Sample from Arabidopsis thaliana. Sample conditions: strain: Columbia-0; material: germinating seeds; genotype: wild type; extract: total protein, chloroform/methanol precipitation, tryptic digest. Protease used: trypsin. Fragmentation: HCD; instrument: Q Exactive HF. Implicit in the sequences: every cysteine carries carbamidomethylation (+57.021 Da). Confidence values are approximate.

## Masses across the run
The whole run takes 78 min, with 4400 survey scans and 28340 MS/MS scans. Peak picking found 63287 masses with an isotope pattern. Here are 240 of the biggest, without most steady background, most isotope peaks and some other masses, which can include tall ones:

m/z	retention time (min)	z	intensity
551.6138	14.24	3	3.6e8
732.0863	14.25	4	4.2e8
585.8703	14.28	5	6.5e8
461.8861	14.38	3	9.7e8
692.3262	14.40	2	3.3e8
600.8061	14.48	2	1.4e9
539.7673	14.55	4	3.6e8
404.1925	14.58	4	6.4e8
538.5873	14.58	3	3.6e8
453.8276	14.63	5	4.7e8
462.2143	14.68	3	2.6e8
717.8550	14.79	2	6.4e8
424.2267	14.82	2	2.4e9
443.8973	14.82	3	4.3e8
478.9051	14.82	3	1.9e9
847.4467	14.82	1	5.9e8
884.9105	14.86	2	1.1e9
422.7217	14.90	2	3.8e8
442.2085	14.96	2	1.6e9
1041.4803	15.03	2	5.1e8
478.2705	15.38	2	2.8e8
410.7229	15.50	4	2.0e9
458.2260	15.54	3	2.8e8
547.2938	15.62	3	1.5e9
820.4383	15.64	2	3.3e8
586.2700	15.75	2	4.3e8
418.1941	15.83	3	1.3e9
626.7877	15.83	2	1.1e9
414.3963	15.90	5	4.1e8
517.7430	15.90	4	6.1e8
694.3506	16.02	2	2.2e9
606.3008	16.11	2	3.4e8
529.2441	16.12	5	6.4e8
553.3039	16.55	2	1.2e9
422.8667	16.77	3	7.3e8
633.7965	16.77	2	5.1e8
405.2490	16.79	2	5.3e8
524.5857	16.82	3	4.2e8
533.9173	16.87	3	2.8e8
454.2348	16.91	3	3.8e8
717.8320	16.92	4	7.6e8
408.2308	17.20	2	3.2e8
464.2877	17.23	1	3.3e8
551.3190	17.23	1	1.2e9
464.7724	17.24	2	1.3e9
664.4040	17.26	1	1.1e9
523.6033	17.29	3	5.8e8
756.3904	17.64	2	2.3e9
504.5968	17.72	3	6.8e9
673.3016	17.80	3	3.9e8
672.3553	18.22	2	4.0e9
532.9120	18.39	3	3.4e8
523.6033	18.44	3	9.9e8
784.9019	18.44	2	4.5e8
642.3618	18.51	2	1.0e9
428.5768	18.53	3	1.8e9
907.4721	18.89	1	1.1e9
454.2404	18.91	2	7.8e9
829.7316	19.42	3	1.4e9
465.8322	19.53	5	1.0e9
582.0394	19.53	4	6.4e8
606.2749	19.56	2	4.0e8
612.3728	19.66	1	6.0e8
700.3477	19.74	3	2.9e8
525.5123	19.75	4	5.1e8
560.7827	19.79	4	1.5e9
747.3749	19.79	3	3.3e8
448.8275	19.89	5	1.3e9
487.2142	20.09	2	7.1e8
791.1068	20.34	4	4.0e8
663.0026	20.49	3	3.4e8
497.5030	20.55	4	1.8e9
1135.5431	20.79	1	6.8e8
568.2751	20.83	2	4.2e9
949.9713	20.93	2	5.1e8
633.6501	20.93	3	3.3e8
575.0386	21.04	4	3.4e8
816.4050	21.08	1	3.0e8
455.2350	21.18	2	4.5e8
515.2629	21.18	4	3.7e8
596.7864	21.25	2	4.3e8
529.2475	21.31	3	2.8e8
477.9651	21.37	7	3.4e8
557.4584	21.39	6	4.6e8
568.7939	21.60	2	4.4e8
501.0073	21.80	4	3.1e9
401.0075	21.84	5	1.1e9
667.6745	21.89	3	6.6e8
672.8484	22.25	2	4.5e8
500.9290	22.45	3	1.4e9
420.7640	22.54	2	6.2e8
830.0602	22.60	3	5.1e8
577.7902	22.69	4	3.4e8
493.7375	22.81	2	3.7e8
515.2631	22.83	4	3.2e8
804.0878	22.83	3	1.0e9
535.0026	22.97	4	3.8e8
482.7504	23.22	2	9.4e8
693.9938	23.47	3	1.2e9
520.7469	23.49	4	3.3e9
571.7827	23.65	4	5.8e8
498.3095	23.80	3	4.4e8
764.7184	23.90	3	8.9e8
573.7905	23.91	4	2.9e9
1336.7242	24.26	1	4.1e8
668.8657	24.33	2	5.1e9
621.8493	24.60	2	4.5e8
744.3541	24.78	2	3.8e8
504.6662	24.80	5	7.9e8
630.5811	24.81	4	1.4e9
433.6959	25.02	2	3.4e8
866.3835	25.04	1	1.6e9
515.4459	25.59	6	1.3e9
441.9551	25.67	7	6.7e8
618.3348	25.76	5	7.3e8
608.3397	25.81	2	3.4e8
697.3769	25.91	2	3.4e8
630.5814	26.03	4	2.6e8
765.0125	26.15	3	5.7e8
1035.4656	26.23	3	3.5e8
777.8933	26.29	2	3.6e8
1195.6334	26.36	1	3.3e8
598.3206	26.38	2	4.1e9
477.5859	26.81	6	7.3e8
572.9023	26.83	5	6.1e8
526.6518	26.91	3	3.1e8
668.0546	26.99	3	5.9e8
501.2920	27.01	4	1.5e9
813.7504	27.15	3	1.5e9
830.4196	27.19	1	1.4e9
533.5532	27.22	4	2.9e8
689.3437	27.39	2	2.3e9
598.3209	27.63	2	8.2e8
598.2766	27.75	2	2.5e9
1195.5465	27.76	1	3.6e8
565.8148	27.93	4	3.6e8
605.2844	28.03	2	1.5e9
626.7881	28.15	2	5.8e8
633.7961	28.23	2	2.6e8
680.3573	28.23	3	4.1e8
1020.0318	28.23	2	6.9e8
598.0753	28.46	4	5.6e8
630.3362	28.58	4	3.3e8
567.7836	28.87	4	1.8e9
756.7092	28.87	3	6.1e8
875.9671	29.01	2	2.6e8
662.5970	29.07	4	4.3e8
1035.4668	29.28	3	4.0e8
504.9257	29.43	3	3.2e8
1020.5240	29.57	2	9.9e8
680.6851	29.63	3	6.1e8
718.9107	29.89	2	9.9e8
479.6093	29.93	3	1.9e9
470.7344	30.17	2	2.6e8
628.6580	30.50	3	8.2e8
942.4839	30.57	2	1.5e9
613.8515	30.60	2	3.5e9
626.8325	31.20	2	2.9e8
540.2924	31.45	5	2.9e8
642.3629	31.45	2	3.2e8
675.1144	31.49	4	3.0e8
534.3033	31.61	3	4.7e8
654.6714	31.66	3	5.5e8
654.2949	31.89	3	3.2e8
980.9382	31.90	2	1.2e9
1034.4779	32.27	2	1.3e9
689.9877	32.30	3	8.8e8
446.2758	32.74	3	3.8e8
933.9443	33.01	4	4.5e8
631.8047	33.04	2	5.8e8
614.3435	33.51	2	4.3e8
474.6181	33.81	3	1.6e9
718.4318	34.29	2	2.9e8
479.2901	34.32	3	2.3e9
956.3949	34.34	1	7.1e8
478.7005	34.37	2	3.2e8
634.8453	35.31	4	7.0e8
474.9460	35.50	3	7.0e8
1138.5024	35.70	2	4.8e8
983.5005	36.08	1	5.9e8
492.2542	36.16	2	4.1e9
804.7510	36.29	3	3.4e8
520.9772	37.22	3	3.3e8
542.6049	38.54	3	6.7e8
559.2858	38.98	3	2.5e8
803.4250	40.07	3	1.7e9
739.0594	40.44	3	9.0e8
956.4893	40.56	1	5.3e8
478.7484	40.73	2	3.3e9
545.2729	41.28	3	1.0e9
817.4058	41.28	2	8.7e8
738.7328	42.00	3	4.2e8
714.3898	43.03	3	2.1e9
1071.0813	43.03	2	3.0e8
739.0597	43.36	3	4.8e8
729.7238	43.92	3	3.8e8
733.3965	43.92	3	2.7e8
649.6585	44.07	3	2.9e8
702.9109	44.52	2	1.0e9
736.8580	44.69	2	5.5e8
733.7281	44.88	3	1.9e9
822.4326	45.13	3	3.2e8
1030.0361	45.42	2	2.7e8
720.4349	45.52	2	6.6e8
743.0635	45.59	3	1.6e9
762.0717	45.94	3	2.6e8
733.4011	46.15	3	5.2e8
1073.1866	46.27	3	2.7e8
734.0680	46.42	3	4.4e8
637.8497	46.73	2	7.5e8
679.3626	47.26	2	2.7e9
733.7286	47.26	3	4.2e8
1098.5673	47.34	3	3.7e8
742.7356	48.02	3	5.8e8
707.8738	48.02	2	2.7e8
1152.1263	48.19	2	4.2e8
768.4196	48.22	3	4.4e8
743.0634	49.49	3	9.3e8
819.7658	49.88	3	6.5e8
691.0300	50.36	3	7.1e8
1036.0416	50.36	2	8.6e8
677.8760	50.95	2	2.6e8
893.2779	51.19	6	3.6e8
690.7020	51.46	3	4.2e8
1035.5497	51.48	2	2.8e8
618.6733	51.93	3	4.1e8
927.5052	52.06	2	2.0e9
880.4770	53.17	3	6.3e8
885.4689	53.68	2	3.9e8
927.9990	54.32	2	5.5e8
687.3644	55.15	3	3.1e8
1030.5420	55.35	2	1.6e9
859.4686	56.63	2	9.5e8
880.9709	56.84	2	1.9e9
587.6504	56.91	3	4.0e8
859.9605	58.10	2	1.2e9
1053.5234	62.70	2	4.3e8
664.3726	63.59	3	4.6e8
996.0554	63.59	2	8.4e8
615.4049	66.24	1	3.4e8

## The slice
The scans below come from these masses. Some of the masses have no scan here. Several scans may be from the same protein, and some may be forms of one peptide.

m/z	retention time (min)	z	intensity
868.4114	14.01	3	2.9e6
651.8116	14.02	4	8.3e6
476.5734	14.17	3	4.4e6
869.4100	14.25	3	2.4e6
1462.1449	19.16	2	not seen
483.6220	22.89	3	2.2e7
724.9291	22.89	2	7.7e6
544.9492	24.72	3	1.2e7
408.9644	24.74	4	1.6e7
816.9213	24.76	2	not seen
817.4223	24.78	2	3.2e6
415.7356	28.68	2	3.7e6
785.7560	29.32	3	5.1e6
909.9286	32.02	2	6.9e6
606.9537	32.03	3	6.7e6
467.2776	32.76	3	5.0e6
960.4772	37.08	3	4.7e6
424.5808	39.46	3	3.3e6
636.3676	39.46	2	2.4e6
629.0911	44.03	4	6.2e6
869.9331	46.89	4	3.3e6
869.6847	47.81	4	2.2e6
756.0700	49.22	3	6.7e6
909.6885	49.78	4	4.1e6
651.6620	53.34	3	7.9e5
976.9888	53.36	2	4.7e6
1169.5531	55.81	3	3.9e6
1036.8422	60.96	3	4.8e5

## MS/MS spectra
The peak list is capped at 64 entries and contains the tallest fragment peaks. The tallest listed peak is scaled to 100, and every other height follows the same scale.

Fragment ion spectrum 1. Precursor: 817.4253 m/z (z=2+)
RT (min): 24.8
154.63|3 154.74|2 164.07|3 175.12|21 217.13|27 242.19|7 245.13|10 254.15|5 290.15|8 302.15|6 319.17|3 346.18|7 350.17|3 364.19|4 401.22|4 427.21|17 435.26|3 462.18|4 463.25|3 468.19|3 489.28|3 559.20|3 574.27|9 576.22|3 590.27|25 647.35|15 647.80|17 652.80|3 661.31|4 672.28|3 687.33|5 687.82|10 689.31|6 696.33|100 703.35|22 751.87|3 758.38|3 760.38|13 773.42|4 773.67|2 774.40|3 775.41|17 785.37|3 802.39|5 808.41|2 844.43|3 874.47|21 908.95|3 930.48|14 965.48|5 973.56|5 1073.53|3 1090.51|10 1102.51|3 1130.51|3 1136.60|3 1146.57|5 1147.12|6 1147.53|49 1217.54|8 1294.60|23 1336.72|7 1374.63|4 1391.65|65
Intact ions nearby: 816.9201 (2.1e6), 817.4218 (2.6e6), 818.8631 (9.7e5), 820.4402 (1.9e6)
Peak labels:
175.12  y1
290.15  y2
427.21  y3
590.27  y4
1090.51  y8
1147.53  y9
574.27  y9++
1294.60  y10
647.80  y10++
1391.65  y11
696.33  y11++
760.38  y12++
242.19  b2
930.48  b8
1130.51  y9-NH3
1374.63  y11-NH3
687.33  y11-H2O++
687.82  y11-NH3++
751.87  y12-NH3++
808.41  precursor-NH3++
217.13  PF-CO internal
245.13  PF internal
302.15  PFG internal
462.18  PFGC internal
576.22  PFGCN internal
689.31  PFGCNL internal
Peptide candidates: {"LKPFGCNLLYHDR with an M+1 precursor": "very strong"}

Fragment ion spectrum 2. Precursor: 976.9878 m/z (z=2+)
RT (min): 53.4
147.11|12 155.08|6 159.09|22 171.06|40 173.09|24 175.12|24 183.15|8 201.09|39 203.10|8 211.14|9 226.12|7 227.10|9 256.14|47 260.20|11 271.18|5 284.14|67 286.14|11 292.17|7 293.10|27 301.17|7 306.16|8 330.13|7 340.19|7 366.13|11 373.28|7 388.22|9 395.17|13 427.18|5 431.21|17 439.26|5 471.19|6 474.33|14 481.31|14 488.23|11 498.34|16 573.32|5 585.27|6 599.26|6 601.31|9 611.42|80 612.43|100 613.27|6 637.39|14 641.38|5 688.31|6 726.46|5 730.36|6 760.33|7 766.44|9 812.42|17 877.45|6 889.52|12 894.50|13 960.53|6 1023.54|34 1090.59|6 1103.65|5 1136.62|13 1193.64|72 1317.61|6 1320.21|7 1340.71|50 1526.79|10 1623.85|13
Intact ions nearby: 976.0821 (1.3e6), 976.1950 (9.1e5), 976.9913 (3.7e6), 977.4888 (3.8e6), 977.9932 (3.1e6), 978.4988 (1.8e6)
Peak labels:
147.11  y1
260.20  y2
373.28  y3
474.33  y4
637.39  y5
766.44  y6
894.50  y7
1023.54  y8
1136.62  y9
1193.64  y10
1340.71  y11
1526.79  y12
1623.85  y13
812.42  y13++
201.09  b2
330.13  b3
427.18  b4
613.27  b5
760.33  b6
173.09  a2
585.27  a5
431.21  PWF internal
488.23  PWFG internal
730.36  PWFGIE internal
159.09  Imm-W
Peptide candidates: {"AEEPWFGIEQEYTLLK": "very strong"}

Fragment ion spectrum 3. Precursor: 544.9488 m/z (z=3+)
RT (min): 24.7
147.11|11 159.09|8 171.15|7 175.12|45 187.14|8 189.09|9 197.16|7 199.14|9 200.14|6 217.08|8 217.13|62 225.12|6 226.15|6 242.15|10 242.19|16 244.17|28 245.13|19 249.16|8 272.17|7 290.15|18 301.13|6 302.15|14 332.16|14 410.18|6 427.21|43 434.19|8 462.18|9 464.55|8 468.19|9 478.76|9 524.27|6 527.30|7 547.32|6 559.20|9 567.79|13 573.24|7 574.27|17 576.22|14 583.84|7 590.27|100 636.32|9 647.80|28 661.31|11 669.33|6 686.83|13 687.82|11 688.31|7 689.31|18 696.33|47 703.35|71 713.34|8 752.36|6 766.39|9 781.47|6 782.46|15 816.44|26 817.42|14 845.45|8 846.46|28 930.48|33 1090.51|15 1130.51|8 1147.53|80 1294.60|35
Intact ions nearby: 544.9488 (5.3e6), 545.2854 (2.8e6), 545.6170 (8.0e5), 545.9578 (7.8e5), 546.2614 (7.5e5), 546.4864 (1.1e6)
Peak labels:
175.12  y1
290.15  y2
427.21  y3
590.27  y4
816.44  y6
1090.51  y8
1147.53  y9
574.27  y9++
1294.60  y10
647.80  y10++
696.33  y11++
464.55  y11+++
242.19  b2
272.17  b5++
930.48  b8
410.18  y3-NH3
573.24  y4-NH3
1130.51  y9-NH3
217.13  PF-CO internal
226.15  KP internal
245.13  PF internal
301.13  YH internal
302.15  PFG internal
462.18  PFGC internal
527.30  LLYH internal
576.22  PFGCN internal
689.31  PFGCNL internal
Peptide candidates: {"LKPFGCNLLYHDR": "very strong"}

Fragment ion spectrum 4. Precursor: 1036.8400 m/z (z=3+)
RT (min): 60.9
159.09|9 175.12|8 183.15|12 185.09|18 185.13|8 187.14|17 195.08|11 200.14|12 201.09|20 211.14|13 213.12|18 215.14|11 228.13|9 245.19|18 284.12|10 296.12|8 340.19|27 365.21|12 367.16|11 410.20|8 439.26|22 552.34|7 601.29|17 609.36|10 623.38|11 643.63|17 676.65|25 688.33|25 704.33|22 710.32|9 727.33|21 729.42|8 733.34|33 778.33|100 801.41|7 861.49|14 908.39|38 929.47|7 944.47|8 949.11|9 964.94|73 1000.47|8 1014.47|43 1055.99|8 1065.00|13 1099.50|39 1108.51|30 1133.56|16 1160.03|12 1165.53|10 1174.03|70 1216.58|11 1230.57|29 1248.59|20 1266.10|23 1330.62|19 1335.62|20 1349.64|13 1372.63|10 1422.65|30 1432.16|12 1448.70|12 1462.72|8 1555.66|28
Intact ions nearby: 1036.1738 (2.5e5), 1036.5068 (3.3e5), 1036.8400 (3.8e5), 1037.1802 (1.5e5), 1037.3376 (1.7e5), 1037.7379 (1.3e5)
Peak labels:
245.19  y2
1108.51  b9
1555.66  b13
778.33  b13++
908.39  b15++
964.94  b16++
1014.47  b17++
1065.00  b18++
1174.03  b20++
1230.57  b21++
1266.10  b22++
1330.62  b23++
1055.99  b18-H2O++
1099.50  b19-H2O++
1372.63  b24-NH3++
1422.65  b25-H2O++
185.09  PS internal
185.13  IA internal
187.14  TI-CO internal
201.09  AE internal
215.14  TI internal
Peptide candidates: {"GYFEDRRPSSNMDPYLVTSMIAETTIL with an M+2 precursor": "strong"}

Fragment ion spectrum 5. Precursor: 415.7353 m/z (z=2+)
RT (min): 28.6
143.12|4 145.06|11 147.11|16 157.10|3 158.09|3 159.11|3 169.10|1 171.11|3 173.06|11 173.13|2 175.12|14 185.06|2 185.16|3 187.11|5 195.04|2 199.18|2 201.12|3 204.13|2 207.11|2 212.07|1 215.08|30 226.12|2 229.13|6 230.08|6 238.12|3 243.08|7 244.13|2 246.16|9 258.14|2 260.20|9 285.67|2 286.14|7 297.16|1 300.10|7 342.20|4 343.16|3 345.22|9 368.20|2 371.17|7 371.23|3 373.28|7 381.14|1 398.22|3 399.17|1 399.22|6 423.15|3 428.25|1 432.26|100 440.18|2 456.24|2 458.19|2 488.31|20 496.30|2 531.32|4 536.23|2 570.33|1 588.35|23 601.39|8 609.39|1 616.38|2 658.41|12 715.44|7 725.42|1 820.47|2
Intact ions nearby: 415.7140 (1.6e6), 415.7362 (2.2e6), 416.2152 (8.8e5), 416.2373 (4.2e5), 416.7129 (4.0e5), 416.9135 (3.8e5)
Peak labels:
147.11  y1
260.20  y2
373.28  y3
488.31  y4
601.39  y5
658.41  y6
715.44  y7
173.06  b2
230.08  b3
343.16  b4
458.19  b5
212.07  b3-H2O
440.18  b5-H2O
145.06  a2
286.14  GLD internal
342.20  LDL internal
399.22  GLDL internal
Peptide candidates: {"DGGLDLIK": "very strong"}

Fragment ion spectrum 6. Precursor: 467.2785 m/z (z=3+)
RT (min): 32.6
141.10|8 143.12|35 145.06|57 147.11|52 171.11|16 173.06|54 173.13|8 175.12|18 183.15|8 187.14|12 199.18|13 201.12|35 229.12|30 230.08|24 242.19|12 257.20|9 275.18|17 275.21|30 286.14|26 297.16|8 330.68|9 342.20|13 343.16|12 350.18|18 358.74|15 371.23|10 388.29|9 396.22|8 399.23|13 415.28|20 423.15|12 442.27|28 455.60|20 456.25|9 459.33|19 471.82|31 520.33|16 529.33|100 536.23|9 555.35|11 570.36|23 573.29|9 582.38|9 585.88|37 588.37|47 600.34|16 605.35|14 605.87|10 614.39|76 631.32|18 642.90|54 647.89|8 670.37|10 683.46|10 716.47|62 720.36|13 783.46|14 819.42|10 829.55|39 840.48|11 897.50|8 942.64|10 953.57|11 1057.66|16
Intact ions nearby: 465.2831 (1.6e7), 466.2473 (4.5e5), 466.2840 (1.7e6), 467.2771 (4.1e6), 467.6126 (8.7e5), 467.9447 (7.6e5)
Compared with scan 5, the neutral mass is about 569.36 Da heavier. Recurring here: that scan's b2, b3, b4 and y1. Shifted by that mass: scan 5's y2 to 829.55 (y7 here), y3 to 942.64 (y8 here), y4 to 1057.66 (y9 here).
Peak labels:
147.11  y1
275.21  y2
388.29  y3
459.33  y4
588.37  y5
716.47  y6
358.74  y6++
829.55  y7
415.28  y7++
942.64  y8
471.82  y8++
1057.66  y9
529.33  y9++
585.88  y10++
614.39  y11++
642.90  y12++
173.06  b2
230.08  b3
343.16  b4
257.20  y2-H2O
570.36  y5-H2O
520.33  y9-H2O++
605.87  y11-NH3++
145.06  a2
143.12  GL-CO internal
171.11  GL internal
201.12  LD-CO internal
229.12  LD internal
242.19  IK internal
286.14  GLD internal
342.20  LDL internal
371.23  IKE internal
399.23  GLDL internal
442.27  IKEA internal
Peptide candidates: {"DGGLDLIKEAIKK": "very strong"}

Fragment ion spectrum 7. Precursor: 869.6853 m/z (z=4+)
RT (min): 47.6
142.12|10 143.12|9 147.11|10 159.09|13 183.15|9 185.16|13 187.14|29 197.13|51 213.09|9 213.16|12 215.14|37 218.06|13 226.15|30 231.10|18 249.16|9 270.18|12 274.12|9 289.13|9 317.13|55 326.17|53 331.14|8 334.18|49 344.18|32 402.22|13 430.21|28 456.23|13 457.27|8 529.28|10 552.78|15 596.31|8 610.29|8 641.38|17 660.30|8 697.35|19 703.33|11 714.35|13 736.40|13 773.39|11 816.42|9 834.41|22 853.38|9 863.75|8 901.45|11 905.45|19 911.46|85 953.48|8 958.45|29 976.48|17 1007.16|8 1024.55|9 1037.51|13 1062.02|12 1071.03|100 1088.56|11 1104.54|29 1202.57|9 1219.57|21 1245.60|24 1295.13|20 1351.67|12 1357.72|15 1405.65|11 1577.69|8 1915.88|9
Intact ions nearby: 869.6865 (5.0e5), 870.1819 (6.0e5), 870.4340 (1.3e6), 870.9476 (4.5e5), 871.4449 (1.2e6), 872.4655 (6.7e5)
Peak labels:
147.11  y1
596.31  y5
697.35  y6
834.41  y7
905.45  y8
976.48  y9
326.17  y9+++
1104.54  y11
552.78  y11++
1219.57  y12
610.29  y12++
1405.65  y13
703.33  y13++
1577.69  y15
853.38  y16++
1915.88  y18
958.45  y18++
1071.03  y20++
714.35  y20+++
1245.60  y23++
1295.13  y24++
863.75  y24+++
1351.67  y25++
901.45  y25+++
953.48  y27+++
215.14  b2
344.18  b3
457.27  b4
773.39  b7
159.09  y3-H2O++
1062.02  y20-H2O++
197.13  b2-H2O
187.14  a2
185.16  VI-CO internal
213.09  DP internal
213.16  VI internal
218.06  CG internal
226.15  PK internal
231.10  TE internal
270.18  GVI internal
274.12  IC internal
317.13  CGV internal
331.14  ICG internal
334.18  VSF internal
430.21  ICGV internal
Peptide candidates: {"ITEICGVIVSFDPKPIQGDWN(deam)GAAAHTNFSTK with an M+1 precursor": "strong"}

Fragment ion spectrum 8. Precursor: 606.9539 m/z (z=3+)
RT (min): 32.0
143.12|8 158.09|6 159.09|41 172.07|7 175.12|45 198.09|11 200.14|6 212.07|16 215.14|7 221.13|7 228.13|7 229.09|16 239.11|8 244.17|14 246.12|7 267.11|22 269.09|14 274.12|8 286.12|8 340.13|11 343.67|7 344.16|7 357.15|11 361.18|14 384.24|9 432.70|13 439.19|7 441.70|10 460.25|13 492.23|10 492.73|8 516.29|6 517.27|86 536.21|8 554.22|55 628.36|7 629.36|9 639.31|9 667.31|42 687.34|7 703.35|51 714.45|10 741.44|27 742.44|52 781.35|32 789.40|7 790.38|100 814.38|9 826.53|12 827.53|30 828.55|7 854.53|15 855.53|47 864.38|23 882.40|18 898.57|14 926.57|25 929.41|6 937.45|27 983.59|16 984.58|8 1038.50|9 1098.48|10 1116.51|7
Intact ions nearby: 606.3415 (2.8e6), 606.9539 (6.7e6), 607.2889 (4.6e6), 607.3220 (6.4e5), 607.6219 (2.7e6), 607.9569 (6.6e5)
Peak labels:
175.12  y1
361.18  y3
460.25  y4
517.27  y5
703.35  y6
790.38  y7
937.45  y8
1038.50  y9
267.11  b2
439.19  b4
554.22  b5
667.31  b6
781.35  b7
882.40  b8
441.70  b8++
1116.51  b10
158.09  y1-NH3
344.16  y3-NH3
343.67  y6-NH3++
536.21  b5-H2O
864.38  b8-H2O
432.70  b8-H2O++
1098.48  b10-H2O
239.11  a2
639.31  a6
200.14  IN-CO internal
228.13  IN internal
246.12  SW-CO internal
274.12  SW internal
159.09  Imm-W
Peptide candidates: {"HETADINTFSWGVADR": "very strong"}

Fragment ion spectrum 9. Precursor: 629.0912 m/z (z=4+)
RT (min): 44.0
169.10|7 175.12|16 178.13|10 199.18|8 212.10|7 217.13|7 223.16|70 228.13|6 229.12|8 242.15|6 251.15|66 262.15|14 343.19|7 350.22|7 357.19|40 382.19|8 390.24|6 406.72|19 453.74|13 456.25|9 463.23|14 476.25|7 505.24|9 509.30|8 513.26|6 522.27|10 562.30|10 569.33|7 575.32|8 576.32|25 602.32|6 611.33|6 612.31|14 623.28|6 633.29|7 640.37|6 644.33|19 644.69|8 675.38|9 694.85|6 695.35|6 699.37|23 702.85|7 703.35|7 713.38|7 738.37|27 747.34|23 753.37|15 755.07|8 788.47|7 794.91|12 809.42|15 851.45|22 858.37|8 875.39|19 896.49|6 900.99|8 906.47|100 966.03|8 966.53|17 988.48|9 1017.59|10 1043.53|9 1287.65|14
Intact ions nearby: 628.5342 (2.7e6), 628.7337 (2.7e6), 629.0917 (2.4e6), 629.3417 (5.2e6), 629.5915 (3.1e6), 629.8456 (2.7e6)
Peak labels:
175.12  y1
476.25  y4
575.32  y5
738.37  y6
809.42  y7
906.47  y8
453.74  y8++
1043.53  y9
522.27  y9++
1287.65  y11
644.33  y11++
694.85  y12++
794.91  y14++
851.45  y15++
900.99  y16++
755.07  y20+++
251.15  b2
463.23  b4
576.32  b5
713.38  b6
357.19  b6++
406.72  b7++
513.26  y9-H2O++
223.16  a2
169.10  PA internal
229.12  DL internal
350.22  LHV internal
382.19  PFH internal
562.30  PDLHV internal
675.38  PDLHVL internal
695.35  y12++ isotope
Peptide candidates: {"HIPDLHVLISTPFHPAYVTAER": "very strong"}

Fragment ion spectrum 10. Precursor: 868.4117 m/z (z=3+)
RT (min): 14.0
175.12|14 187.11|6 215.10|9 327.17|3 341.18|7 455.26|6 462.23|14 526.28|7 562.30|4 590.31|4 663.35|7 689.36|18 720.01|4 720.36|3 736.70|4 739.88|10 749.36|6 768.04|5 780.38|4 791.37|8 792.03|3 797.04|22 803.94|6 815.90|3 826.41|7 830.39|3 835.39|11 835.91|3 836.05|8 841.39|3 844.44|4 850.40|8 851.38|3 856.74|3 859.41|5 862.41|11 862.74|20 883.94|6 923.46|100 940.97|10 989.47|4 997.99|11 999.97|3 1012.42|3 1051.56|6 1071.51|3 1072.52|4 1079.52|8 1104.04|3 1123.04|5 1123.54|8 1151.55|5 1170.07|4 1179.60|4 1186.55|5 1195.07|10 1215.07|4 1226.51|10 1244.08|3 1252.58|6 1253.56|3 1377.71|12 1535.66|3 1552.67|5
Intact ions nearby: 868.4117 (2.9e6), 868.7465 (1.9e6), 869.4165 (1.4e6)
Peak labels:
175.12  y1
562.30  y5
663.35  y6
826.41  y7
923.46  y8
462.23  y8++
1051.56  y9
526.28  y9++
1179.60  y11
590.31  y11++
1377.71  y13
689.36  y13++
739.88  y14++
803.94  y15++
883.94  y16++
940.97  y17++
997.99  y18++
1079.52  y19++
1123.04  y20++
1151.55  y21++
768.04  y21+++
1195.07  y22++
797.04  y22+++
1252.58  y23++
835.39  y23+++
215.10  b2
1226.51  b11
1552.67  b15
1215.07  b23++
989.47  y18-NH3++
1186.55  y22-NH3++
1535.66  b15-NH3
187.11  a2
862.41  precursor-H2O+++
862.74  precursor-NH3+++
327.17  PTGA internal
455.26  PTGAK internal
1123.54  y20++ isotope
Peptide candidates: {"VDSGSYNNCKTPTGAKPYTSGKDR": "very strong"}

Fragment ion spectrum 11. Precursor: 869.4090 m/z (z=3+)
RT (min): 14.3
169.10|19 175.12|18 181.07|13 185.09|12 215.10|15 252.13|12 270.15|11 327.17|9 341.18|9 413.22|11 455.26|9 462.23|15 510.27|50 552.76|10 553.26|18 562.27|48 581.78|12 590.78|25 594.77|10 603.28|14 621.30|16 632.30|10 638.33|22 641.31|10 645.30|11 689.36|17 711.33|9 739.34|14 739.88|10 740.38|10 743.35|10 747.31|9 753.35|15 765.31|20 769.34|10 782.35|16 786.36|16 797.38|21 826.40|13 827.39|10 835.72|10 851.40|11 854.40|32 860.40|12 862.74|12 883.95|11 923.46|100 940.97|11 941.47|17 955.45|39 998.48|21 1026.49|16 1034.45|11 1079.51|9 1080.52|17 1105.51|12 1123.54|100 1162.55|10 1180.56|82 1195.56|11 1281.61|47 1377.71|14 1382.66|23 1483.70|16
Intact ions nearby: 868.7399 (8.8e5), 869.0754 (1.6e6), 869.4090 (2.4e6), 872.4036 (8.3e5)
Peak labels:
175.12  y1
826.40  y7
923.46  y8
462.23  y8++
1377.71  y13
689.36  y13++
739.88  y14++
883.95  y16++
940.97  y17++
998.48  y18++
1123.54  y20++
1195.56  y22++
797.38  y22+++
835.72  y23+++
215.10  b2
862.74  precursor-H2O+++
327.17  PTGA internal
455.26  PTGAK internal
740.38  y14++ isotope
941.47  y17++ isotope
Peptide candidates: {"VDSGSYN(deam)NCKTPTGAKPYTSGKDR with an M+2 precursor": "moderate", "VDSGSYNN(deam)CKTPTGAKPYTSGKDR with an M+2 precursor": "very weak"}

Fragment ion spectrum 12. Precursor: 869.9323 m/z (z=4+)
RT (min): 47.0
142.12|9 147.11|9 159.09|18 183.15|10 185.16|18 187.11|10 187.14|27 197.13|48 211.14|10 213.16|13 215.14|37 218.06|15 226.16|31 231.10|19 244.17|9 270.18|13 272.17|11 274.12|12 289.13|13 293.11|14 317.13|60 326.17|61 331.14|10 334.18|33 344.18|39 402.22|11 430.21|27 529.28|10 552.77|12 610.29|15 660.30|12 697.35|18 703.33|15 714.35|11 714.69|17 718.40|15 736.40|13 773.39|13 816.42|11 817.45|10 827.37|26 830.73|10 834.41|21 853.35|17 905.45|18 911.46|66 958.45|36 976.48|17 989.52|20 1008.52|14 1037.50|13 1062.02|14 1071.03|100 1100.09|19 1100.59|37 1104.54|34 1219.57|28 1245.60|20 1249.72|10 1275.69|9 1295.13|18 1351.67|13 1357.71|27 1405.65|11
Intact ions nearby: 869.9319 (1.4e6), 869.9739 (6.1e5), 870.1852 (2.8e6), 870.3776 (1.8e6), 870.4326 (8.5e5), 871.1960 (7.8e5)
Peak labels:
147.11  y1
697.35  y6
834.41  y7
905.45  y8
976.48  y9
326.17  y9+++
1104.54  y11
552.77  y11++
1219.57  y12
610.29  y12++
1405.65  y13
703.33  y13++
958.45  y18++
1071.03  y20++
714.35  y20+++
1245.60  y23++
830.73  y23+++
1295.13  y24++
1351.67  y25++
215.14  b2
344.18  b3
773.39  b7
159.09  y3-H2O++
1062.02  y20-H2O++
197.13  b2-H2O
187.14  a2
183.15  PI-CO internal
185.16  VI-CO internal
187.11  VS internal
211.14  PI internal
213.16  VI internal
218.06  CG internal
226.16  PK internal
231.10  TE internal
270.18  GVI internal
274.12  IC internal
317.13  CGV internal
331.14  ICG internal
334.18  VSF internal
430.21  ICGV internal
714.69  y20+++ isotope
Peptide candidates: {"ITEICGVIVSFDPKPIQGDWN(deam)GAAAHTNFSTK with an M+2 precursor": "strong"}

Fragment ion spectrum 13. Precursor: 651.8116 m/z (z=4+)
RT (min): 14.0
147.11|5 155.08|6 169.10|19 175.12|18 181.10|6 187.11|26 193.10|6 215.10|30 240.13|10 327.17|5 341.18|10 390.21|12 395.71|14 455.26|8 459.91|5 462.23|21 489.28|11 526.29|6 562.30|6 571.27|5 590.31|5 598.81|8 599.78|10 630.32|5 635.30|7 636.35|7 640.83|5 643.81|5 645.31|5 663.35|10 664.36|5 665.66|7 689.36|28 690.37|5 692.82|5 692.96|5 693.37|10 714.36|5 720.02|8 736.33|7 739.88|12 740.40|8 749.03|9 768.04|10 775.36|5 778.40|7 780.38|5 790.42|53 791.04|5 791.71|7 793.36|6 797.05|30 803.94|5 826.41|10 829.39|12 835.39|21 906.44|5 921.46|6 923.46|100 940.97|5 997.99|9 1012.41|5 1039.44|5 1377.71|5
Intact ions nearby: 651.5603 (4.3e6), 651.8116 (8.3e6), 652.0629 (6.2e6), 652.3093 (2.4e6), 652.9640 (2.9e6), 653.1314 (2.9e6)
Peak labels:
175.12  y1
663.35  y6
826.41  y7
923.46  y8
462.23  y8++
590.31  y11++
640.83  y12++
1377.71  y13
689.36  y13++
459.91  y13+++
739.88  y14++
803.94  y15++
940.97  y17++
997.99  y18++
665.66  y18+++
720.02  y19+++
749.03  y20+++
768.04  y21+++
797.05  y22+++
835.39  y23+++
215.10  b2
187.11  a2
327.17  PTGA internal
455.26  PTGAK internal
Peptide candidates: {"VDSGSYNNCKTPTGAKPYTSGKDR with an M+1 precursor": "very strong"}

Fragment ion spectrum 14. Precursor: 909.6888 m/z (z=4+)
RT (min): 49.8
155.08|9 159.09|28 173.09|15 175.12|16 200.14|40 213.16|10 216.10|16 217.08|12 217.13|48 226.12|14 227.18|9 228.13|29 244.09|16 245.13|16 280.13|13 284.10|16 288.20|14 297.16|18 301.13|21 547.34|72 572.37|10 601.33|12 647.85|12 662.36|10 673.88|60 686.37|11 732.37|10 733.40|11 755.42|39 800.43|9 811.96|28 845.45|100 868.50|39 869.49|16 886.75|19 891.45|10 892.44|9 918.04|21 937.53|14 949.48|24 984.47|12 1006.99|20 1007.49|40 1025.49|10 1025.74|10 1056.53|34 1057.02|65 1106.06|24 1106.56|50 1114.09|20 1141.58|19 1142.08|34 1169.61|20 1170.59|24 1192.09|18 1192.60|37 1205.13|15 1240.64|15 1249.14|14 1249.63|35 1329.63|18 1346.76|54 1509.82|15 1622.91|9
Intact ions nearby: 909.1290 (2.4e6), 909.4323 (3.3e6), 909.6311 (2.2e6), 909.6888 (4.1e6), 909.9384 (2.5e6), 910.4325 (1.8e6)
Peak labels:
547.34  y4
662.36  y5
937.53  y7
1346.76  y11
673.88  y11++
1509.82  y12
755.42  y12++
1622.91  y13
811.96  y13++
868.50  y14++
918.04  y15++
1169.61  y20++
1205.13  y21++
1240.64  y22++
301.13  b2
217.13  y3-NH3++
284.10  b2-NH3
244.09  AGD internal
297.16  PQA internal
159.09  Imm-W
Peptide candidates: {"WNYDGSSTDQAAGDDSEVILYPQAIFKDPFRK with an M+2 precursor": "strong"}

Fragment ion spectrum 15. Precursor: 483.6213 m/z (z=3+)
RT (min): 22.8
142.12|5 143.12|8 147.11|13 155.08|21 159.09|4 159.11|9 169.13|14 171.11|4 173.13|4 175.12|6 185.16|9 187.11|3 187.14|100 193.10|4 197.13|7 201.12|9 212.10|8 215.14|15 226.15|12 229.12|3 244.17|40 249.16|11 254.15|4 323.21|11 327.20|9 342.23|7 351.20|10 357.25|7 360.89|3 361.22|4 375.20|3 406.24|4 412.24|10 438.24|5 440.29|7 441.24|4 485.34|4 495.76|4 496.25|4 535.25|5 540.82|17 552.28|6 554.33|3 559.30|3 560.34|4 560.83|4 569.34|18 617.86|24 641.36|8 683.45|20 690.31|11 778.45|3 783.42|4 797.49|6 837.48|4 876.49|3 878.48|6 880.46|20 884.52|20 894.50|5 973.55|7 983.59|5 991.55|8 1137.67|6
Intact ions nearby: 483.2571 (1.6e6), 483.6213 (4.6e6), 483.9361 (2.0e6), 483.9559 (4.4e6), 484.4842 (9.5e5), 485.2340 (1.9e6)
Peak labels:
147.11  y1
244.17  y2
357.25  y3
485.34  y4
683.45  y6
342.23  y6++
797.49  y7
884.52  y8
983.59  y9
540.82  y10++
1137.67  y11
569.34  y11++
617.86  y12++
412.24  y12+++
215.14  b2
226.15  y2-H2O
560.83  y11-NH3++
197.13  b2-H2O
351.20  b4-H2O
187.14  a2
155.08  PG internal
159.11  VS-CO internal
187.11  VS internal
212.10  NP internal
254.15  GPV internal
327.20  PTK internal
438.24  PGPVS internal
440.29  PTKL internal
552.28  PGPVSN internal
Peptide candidates: {"TLPGPVSNPTKLPK": "very strong"}

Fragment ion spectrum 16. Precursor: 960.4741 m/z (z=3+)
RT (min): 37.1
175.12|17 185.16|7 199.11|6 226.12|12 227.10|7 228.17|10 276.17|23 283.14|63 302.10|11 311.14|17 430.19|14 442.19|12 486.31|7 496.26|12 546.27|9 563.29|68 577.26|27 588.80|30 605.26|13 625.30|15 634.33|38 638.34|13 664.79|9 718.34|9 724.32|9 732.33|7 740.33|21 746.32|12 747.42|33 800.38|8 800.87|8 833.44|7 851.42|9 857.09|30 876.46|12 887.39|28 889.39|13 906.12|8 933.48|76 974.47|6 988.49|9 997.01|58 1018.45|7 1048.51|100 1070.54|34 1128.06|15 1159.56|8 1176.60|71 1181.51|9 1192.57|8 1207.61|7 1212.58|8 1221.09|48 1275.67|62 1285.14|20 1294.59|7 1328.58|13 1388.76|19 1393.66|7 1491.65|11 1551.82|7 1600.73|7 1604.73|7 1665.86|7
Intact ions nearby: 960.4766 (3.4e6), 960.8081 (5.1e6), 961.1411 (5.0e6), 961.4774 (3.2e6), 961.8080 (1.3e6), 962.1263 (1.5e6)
Peak labels:
175.12  y1
563.29  y4
634.33  y5
747.42  y6
876.46  y7
933.48  y8
1048.51  y9
1176.60  y10
588.80  y10++
1275.67  y11
638.34  y11++
1388.76  y12
1551.82  y13
1665.86  y14
833.44  y14++
997.01  y17++
1070.54  y18++
1128.06  y19++
1192.57  y20++
1221.09  y21++
1285.14  y22++
857.09  y22+++
906.12  y23+++
311.14  b2
496.26  b4
625.30  b5
740.33  b6
887.39  b7
1328.58  b11
664.79  b11++
1491.65  b12
746.32  b12++
1604.73  b13
546.27  y4-NH3
988.49  y17-NH3++
1212.58  y21-NH3++
283.14  a2
199.11  PT internal
226.12  PQ internal
228.17  VK internal
276.17  FK internal
302.10  GED internal
430.19  KGED internal
442.19  PTEN internal
605.26  PTENY internal
718.34  PTENYI internal
Peptide candidates: {"YFKGEDFPTENYIVKDGELAPQYR": "very strong"}

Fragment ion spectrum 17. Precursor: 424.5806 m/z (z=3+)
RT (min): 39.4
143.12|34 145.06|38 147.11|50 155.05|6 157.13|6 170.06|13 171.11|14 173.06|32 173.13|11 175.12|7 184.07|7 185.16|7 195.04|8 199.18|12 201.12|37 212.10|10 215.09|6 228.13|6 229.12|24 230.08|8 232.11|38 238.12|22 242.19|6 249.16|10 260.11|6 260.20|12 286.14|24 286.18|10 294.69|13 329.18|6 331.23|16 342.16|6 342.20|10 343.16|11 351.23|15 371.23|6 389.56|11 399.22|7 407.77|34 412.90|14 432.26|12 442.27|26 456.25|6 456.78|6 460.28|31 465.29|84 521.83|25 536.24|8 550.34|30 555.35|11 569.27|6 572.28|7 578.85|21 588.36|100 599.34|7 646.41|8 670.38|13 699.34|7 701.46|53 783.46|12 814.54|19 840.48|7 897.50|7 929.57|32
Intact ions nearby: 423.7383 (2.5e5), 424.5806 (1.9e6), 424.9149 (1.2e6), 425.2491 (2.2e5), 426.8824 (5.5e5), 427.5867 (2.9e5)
Against scan 6, the neutral mass is about 128.09 Da lighter. Shared peaks include scan 6's b2, b3, b4 and y1. Shifted by that mass, divided by the ion's charge: that scan's y3 to 260.20 (y2 here), y4 to 331.23 (y3 here), y5 to 460.28 (y4 here), y6++ to 294.69 (y5++ here), y7 to 701.46 (y6 here).
Peak labels:
147.11  y1
260.20  y2
331.23  y3
460.28  y4
294.69  y5++
701.46  y6
351.23  y6++
814.54  y7
407.77  y7++
929.57  y8
465.29  y8++
521.83  y9++
550.34  y10++
578.85  y11++
173.06  b2
230.08  b3
343.16  b4
242.19  y2-H2O
442.27  y4-H2O
286.18  y5-NH3++
155.05  b2-H2O
145.06  a2
143.12  GL-CO internal
171.11  GL internal
201.12  LD-CO internal
228.13  GGL internal
229.12  LD internal
286.14  GLD internal
329.18  KEA internal
342.20  LDL internal
371.23  IKE internal
399.22  GLDL internal
Peptide candidates: {"DGGLDLIKEAIK": "very strong"}

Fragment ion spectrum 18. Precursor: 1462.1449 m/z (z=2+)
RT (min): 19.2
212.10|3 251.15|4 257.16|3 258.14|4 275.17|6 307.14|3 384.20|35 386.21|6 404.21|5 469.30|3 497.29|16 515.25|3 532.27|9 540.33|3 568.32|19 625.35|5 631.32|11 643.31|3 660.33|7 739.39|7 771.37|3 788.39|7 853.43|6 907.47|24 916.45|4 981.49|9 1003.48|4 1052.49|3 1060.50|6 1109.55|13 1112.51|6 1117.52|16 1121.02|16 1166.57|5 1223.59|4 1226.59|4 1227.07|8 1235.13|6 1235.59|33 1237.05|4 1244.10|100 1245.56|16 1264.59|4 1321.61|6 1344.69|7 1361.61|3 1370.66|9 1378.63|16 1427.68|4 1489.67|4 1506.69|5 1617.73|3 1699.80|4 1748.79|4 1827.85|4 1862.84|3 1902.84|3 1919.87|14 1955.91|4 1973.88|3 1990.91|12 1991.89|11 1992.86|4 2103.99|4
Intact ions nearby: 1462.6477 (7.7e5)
Peak labels: no assignments
Peptide candidates: no reliable match

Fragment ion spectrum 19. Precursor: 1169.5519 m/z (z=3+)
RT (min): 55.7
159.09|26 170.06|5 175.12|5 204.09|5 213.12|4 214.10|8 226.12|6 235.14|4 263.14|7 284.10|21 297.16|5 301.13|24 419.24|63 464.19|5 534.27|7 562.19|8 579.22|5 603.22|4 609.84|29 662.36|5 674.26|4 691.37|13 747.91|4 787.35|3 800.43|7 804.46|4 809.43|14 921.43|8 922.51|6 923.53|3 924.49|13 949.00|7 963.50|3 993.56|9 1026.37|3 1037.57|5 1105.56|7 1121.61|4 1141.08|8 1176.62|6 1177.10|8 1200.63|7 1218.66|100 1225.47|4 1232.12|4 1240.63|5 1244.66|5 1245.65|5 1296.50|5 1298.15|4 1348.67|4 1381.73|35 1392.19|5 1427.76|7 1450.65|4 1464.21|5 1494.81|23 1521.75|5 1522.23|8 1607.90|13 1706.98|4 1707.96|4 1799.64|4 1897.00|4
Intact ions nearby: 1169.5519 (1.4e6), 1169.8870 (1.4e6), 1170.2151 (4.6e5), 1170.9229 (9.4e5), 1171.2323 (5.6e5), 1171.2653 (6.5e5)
Peak labels:
175.12  y1
419.24  y3
534.27  y4
662.36  y5
809.43  y6
922.51  y7
993.56  y8
1121.61  y9
1218.66  y10
609.84  y10++
1381.73  y11
691.37  y11++
1494.81  y12
747.91  y12++
1607.90  y13
804.46  y13++
1706.98  y14
1105.56  y19++
1141.08  y20++
1240.63  y22++
1298.15  y23++
1348.67  y24++
1392.19  y25++
1464.21  y27++
301.13  b2
464.19  b3
579.22  b4
1026.37  b9
1225.47  b11
1296.50  b12
1232.12  y22-NH3++
284.10  b2-NH3
562.19  b4-NH3
226.12  PQ internal
297.16  PQA internal
159.09  Imm-W
Peptide candidates: {"WNYDGSSTDQAAGDDSEVILYPQAIFKDPFR with an M+1 precursor": "very strong"}

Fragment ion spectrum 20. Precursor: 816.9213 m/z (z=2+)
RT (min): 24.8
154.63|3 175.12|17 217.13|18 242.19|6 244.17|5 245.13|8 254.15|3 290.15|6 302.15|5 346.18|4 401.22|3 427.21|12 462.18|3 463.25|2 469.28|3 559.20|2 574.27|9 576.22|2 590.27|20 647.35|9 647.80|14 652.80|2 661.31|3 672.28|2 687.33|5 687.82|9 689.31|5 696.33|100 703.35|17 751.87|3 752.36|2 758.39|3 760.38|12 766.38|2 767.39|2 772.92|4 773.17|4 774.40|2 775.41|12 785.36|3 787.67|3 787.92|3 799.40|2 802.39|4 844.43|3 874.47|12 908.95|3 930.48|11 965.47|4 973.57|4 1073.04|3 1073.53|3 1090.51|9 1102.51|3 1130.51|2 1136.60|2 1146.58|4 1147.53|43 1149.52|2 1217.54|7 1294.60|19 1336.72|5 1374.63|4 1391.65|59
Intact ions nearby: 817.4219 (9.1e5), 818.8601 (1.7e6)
Same neutral mass as scan 3, in a different charge state and at about the same time. Recurring here: scan 3's y3, y4, y8, y9, y9++, y10, y10++ and y11++.
Peak labels:
175.12  y1
290.15  y2
427.21  y3
590.27  y4
1090.51  y8
1147.53  y9
574.27  y9++
1294.60  y10
647.80  y10++
1391.65  y11
696.33  y11++
760.38  y12++
242.19  b2
930.48  b8
1130.51  y9-NH3
1374.63  y11-NH3
687.33  y11-H2O++
687.82  y11-NH3++
751.87  y12-NH3++
469.28  b4-NH3
799.40  b7-H2O
217.13  PF-CO internal
245.13  PF internal
302.15  PFG internal
462.18  PFGC internal
576.22  PFGCN internal
689.31  PFGCNL internal
Peptide candidates: {"LKPFGCNLLYHDR": "very strong"}

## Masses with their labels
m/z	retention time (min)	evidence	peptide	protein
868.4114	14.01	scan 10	VDSGSYNNCKTPTGAKPYTSGKDR	ARPN
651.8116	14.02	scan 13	VDSGSYNNCKTPTGAKPYTSGKDR with an M+1 precursor	ARPN
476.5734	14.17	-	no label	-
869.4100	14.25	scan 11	VDSGSYN(deam)NCKTPTGAKPYTSGKDR with an M+2 precursor (uncertain)	ARPN
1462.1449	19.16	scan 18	no label	-
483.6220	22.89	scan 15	TLPGPVSNPTKLPK	GLN1-5
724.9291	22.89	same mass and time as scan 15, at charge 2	TLPGPVSNPTKLPK	GLN1-5
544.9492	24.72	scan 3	LKPFGCNLLYHDR	FDH1
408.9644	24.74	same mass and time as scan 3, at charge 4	LKPFGCNLLYHDR	FDH1
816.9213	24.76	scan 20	LKPFGCNLLYHDR	FDH1
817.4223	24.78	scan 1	LKPFGCNLLYHDR with an M+1 precursor	FDH1
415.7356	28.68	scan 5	DGGLDLIK	GLN1-5
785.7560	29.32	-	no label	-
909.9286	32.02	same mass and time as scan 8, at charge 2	HETADINTFSWGVADR	GLN1-5
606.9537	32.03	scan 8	HETADINTFSWGVADR	GLN1-5
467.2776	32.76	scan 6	DGGLDLIKEAIKK	GLN1-5
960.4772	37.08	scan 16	YFKGEDFPTENYIVKDGELAPQYR	FDH1
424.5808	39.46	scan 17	DGGLDLIKEAIK	GLN1-5
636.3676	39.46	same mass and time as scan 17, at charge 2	DGGLDLIKEAIK	GLN1-5
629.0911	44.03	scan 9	HIPDLHVLISTPFHPAYVTAER	FDH1
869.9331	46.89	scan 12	ITEICGVIVSFDPKPIQGDWN(deam)GAAAHTNFSTK with an M+2 precursor	GLN1-5
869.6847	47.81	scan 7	ITEICGVIVSFDPKPIQGDWN(deam)GAAAHTNFSTK with an M+1 precursor	GLN1-5
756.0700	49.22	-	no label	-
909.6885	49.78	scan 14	WNYDGSSTDQAAGDDSEVILYPQAIFKDPFRK with an M+2 precursor	GLN1-5
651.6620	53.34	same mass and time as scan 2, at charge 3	AEEPWFGIEQEYTLLK	GLN1-5
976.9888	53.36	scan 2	AEEPWFGIEQEYTLLK	GLN1-5
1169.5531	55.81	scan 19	WNYDGSSTDQAAGDDSEVILYPQAIFKDPFR with an M+1 precursor	GLN1-5
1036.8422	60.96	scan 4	GYFEDRRPSSNMDPYLVTSMIAETTIL with an M+2 precursor	GLN1-5

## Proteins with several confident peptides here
- Scans 1, 3, 9, 16 and 20: 3 peptides of Formate dehydrogenase, chloroplastic/mitochondrial (FDH1, Q9S7E4). These scans cover residues 92-113, 216-228 and 361-384 of its 384 residues.
- Scans 2, 4, 5, 6, 7, 8, 12, 14, 15, 17 and 19: 10 peptides of Glutamine synthetase cytosolic isozyme 1-5 (GLN1-5, Q8GXW5). These scans cover residues 39-84, 121-136, 224-255, 260-272, 296-311 and 327-353 of its 353 residues.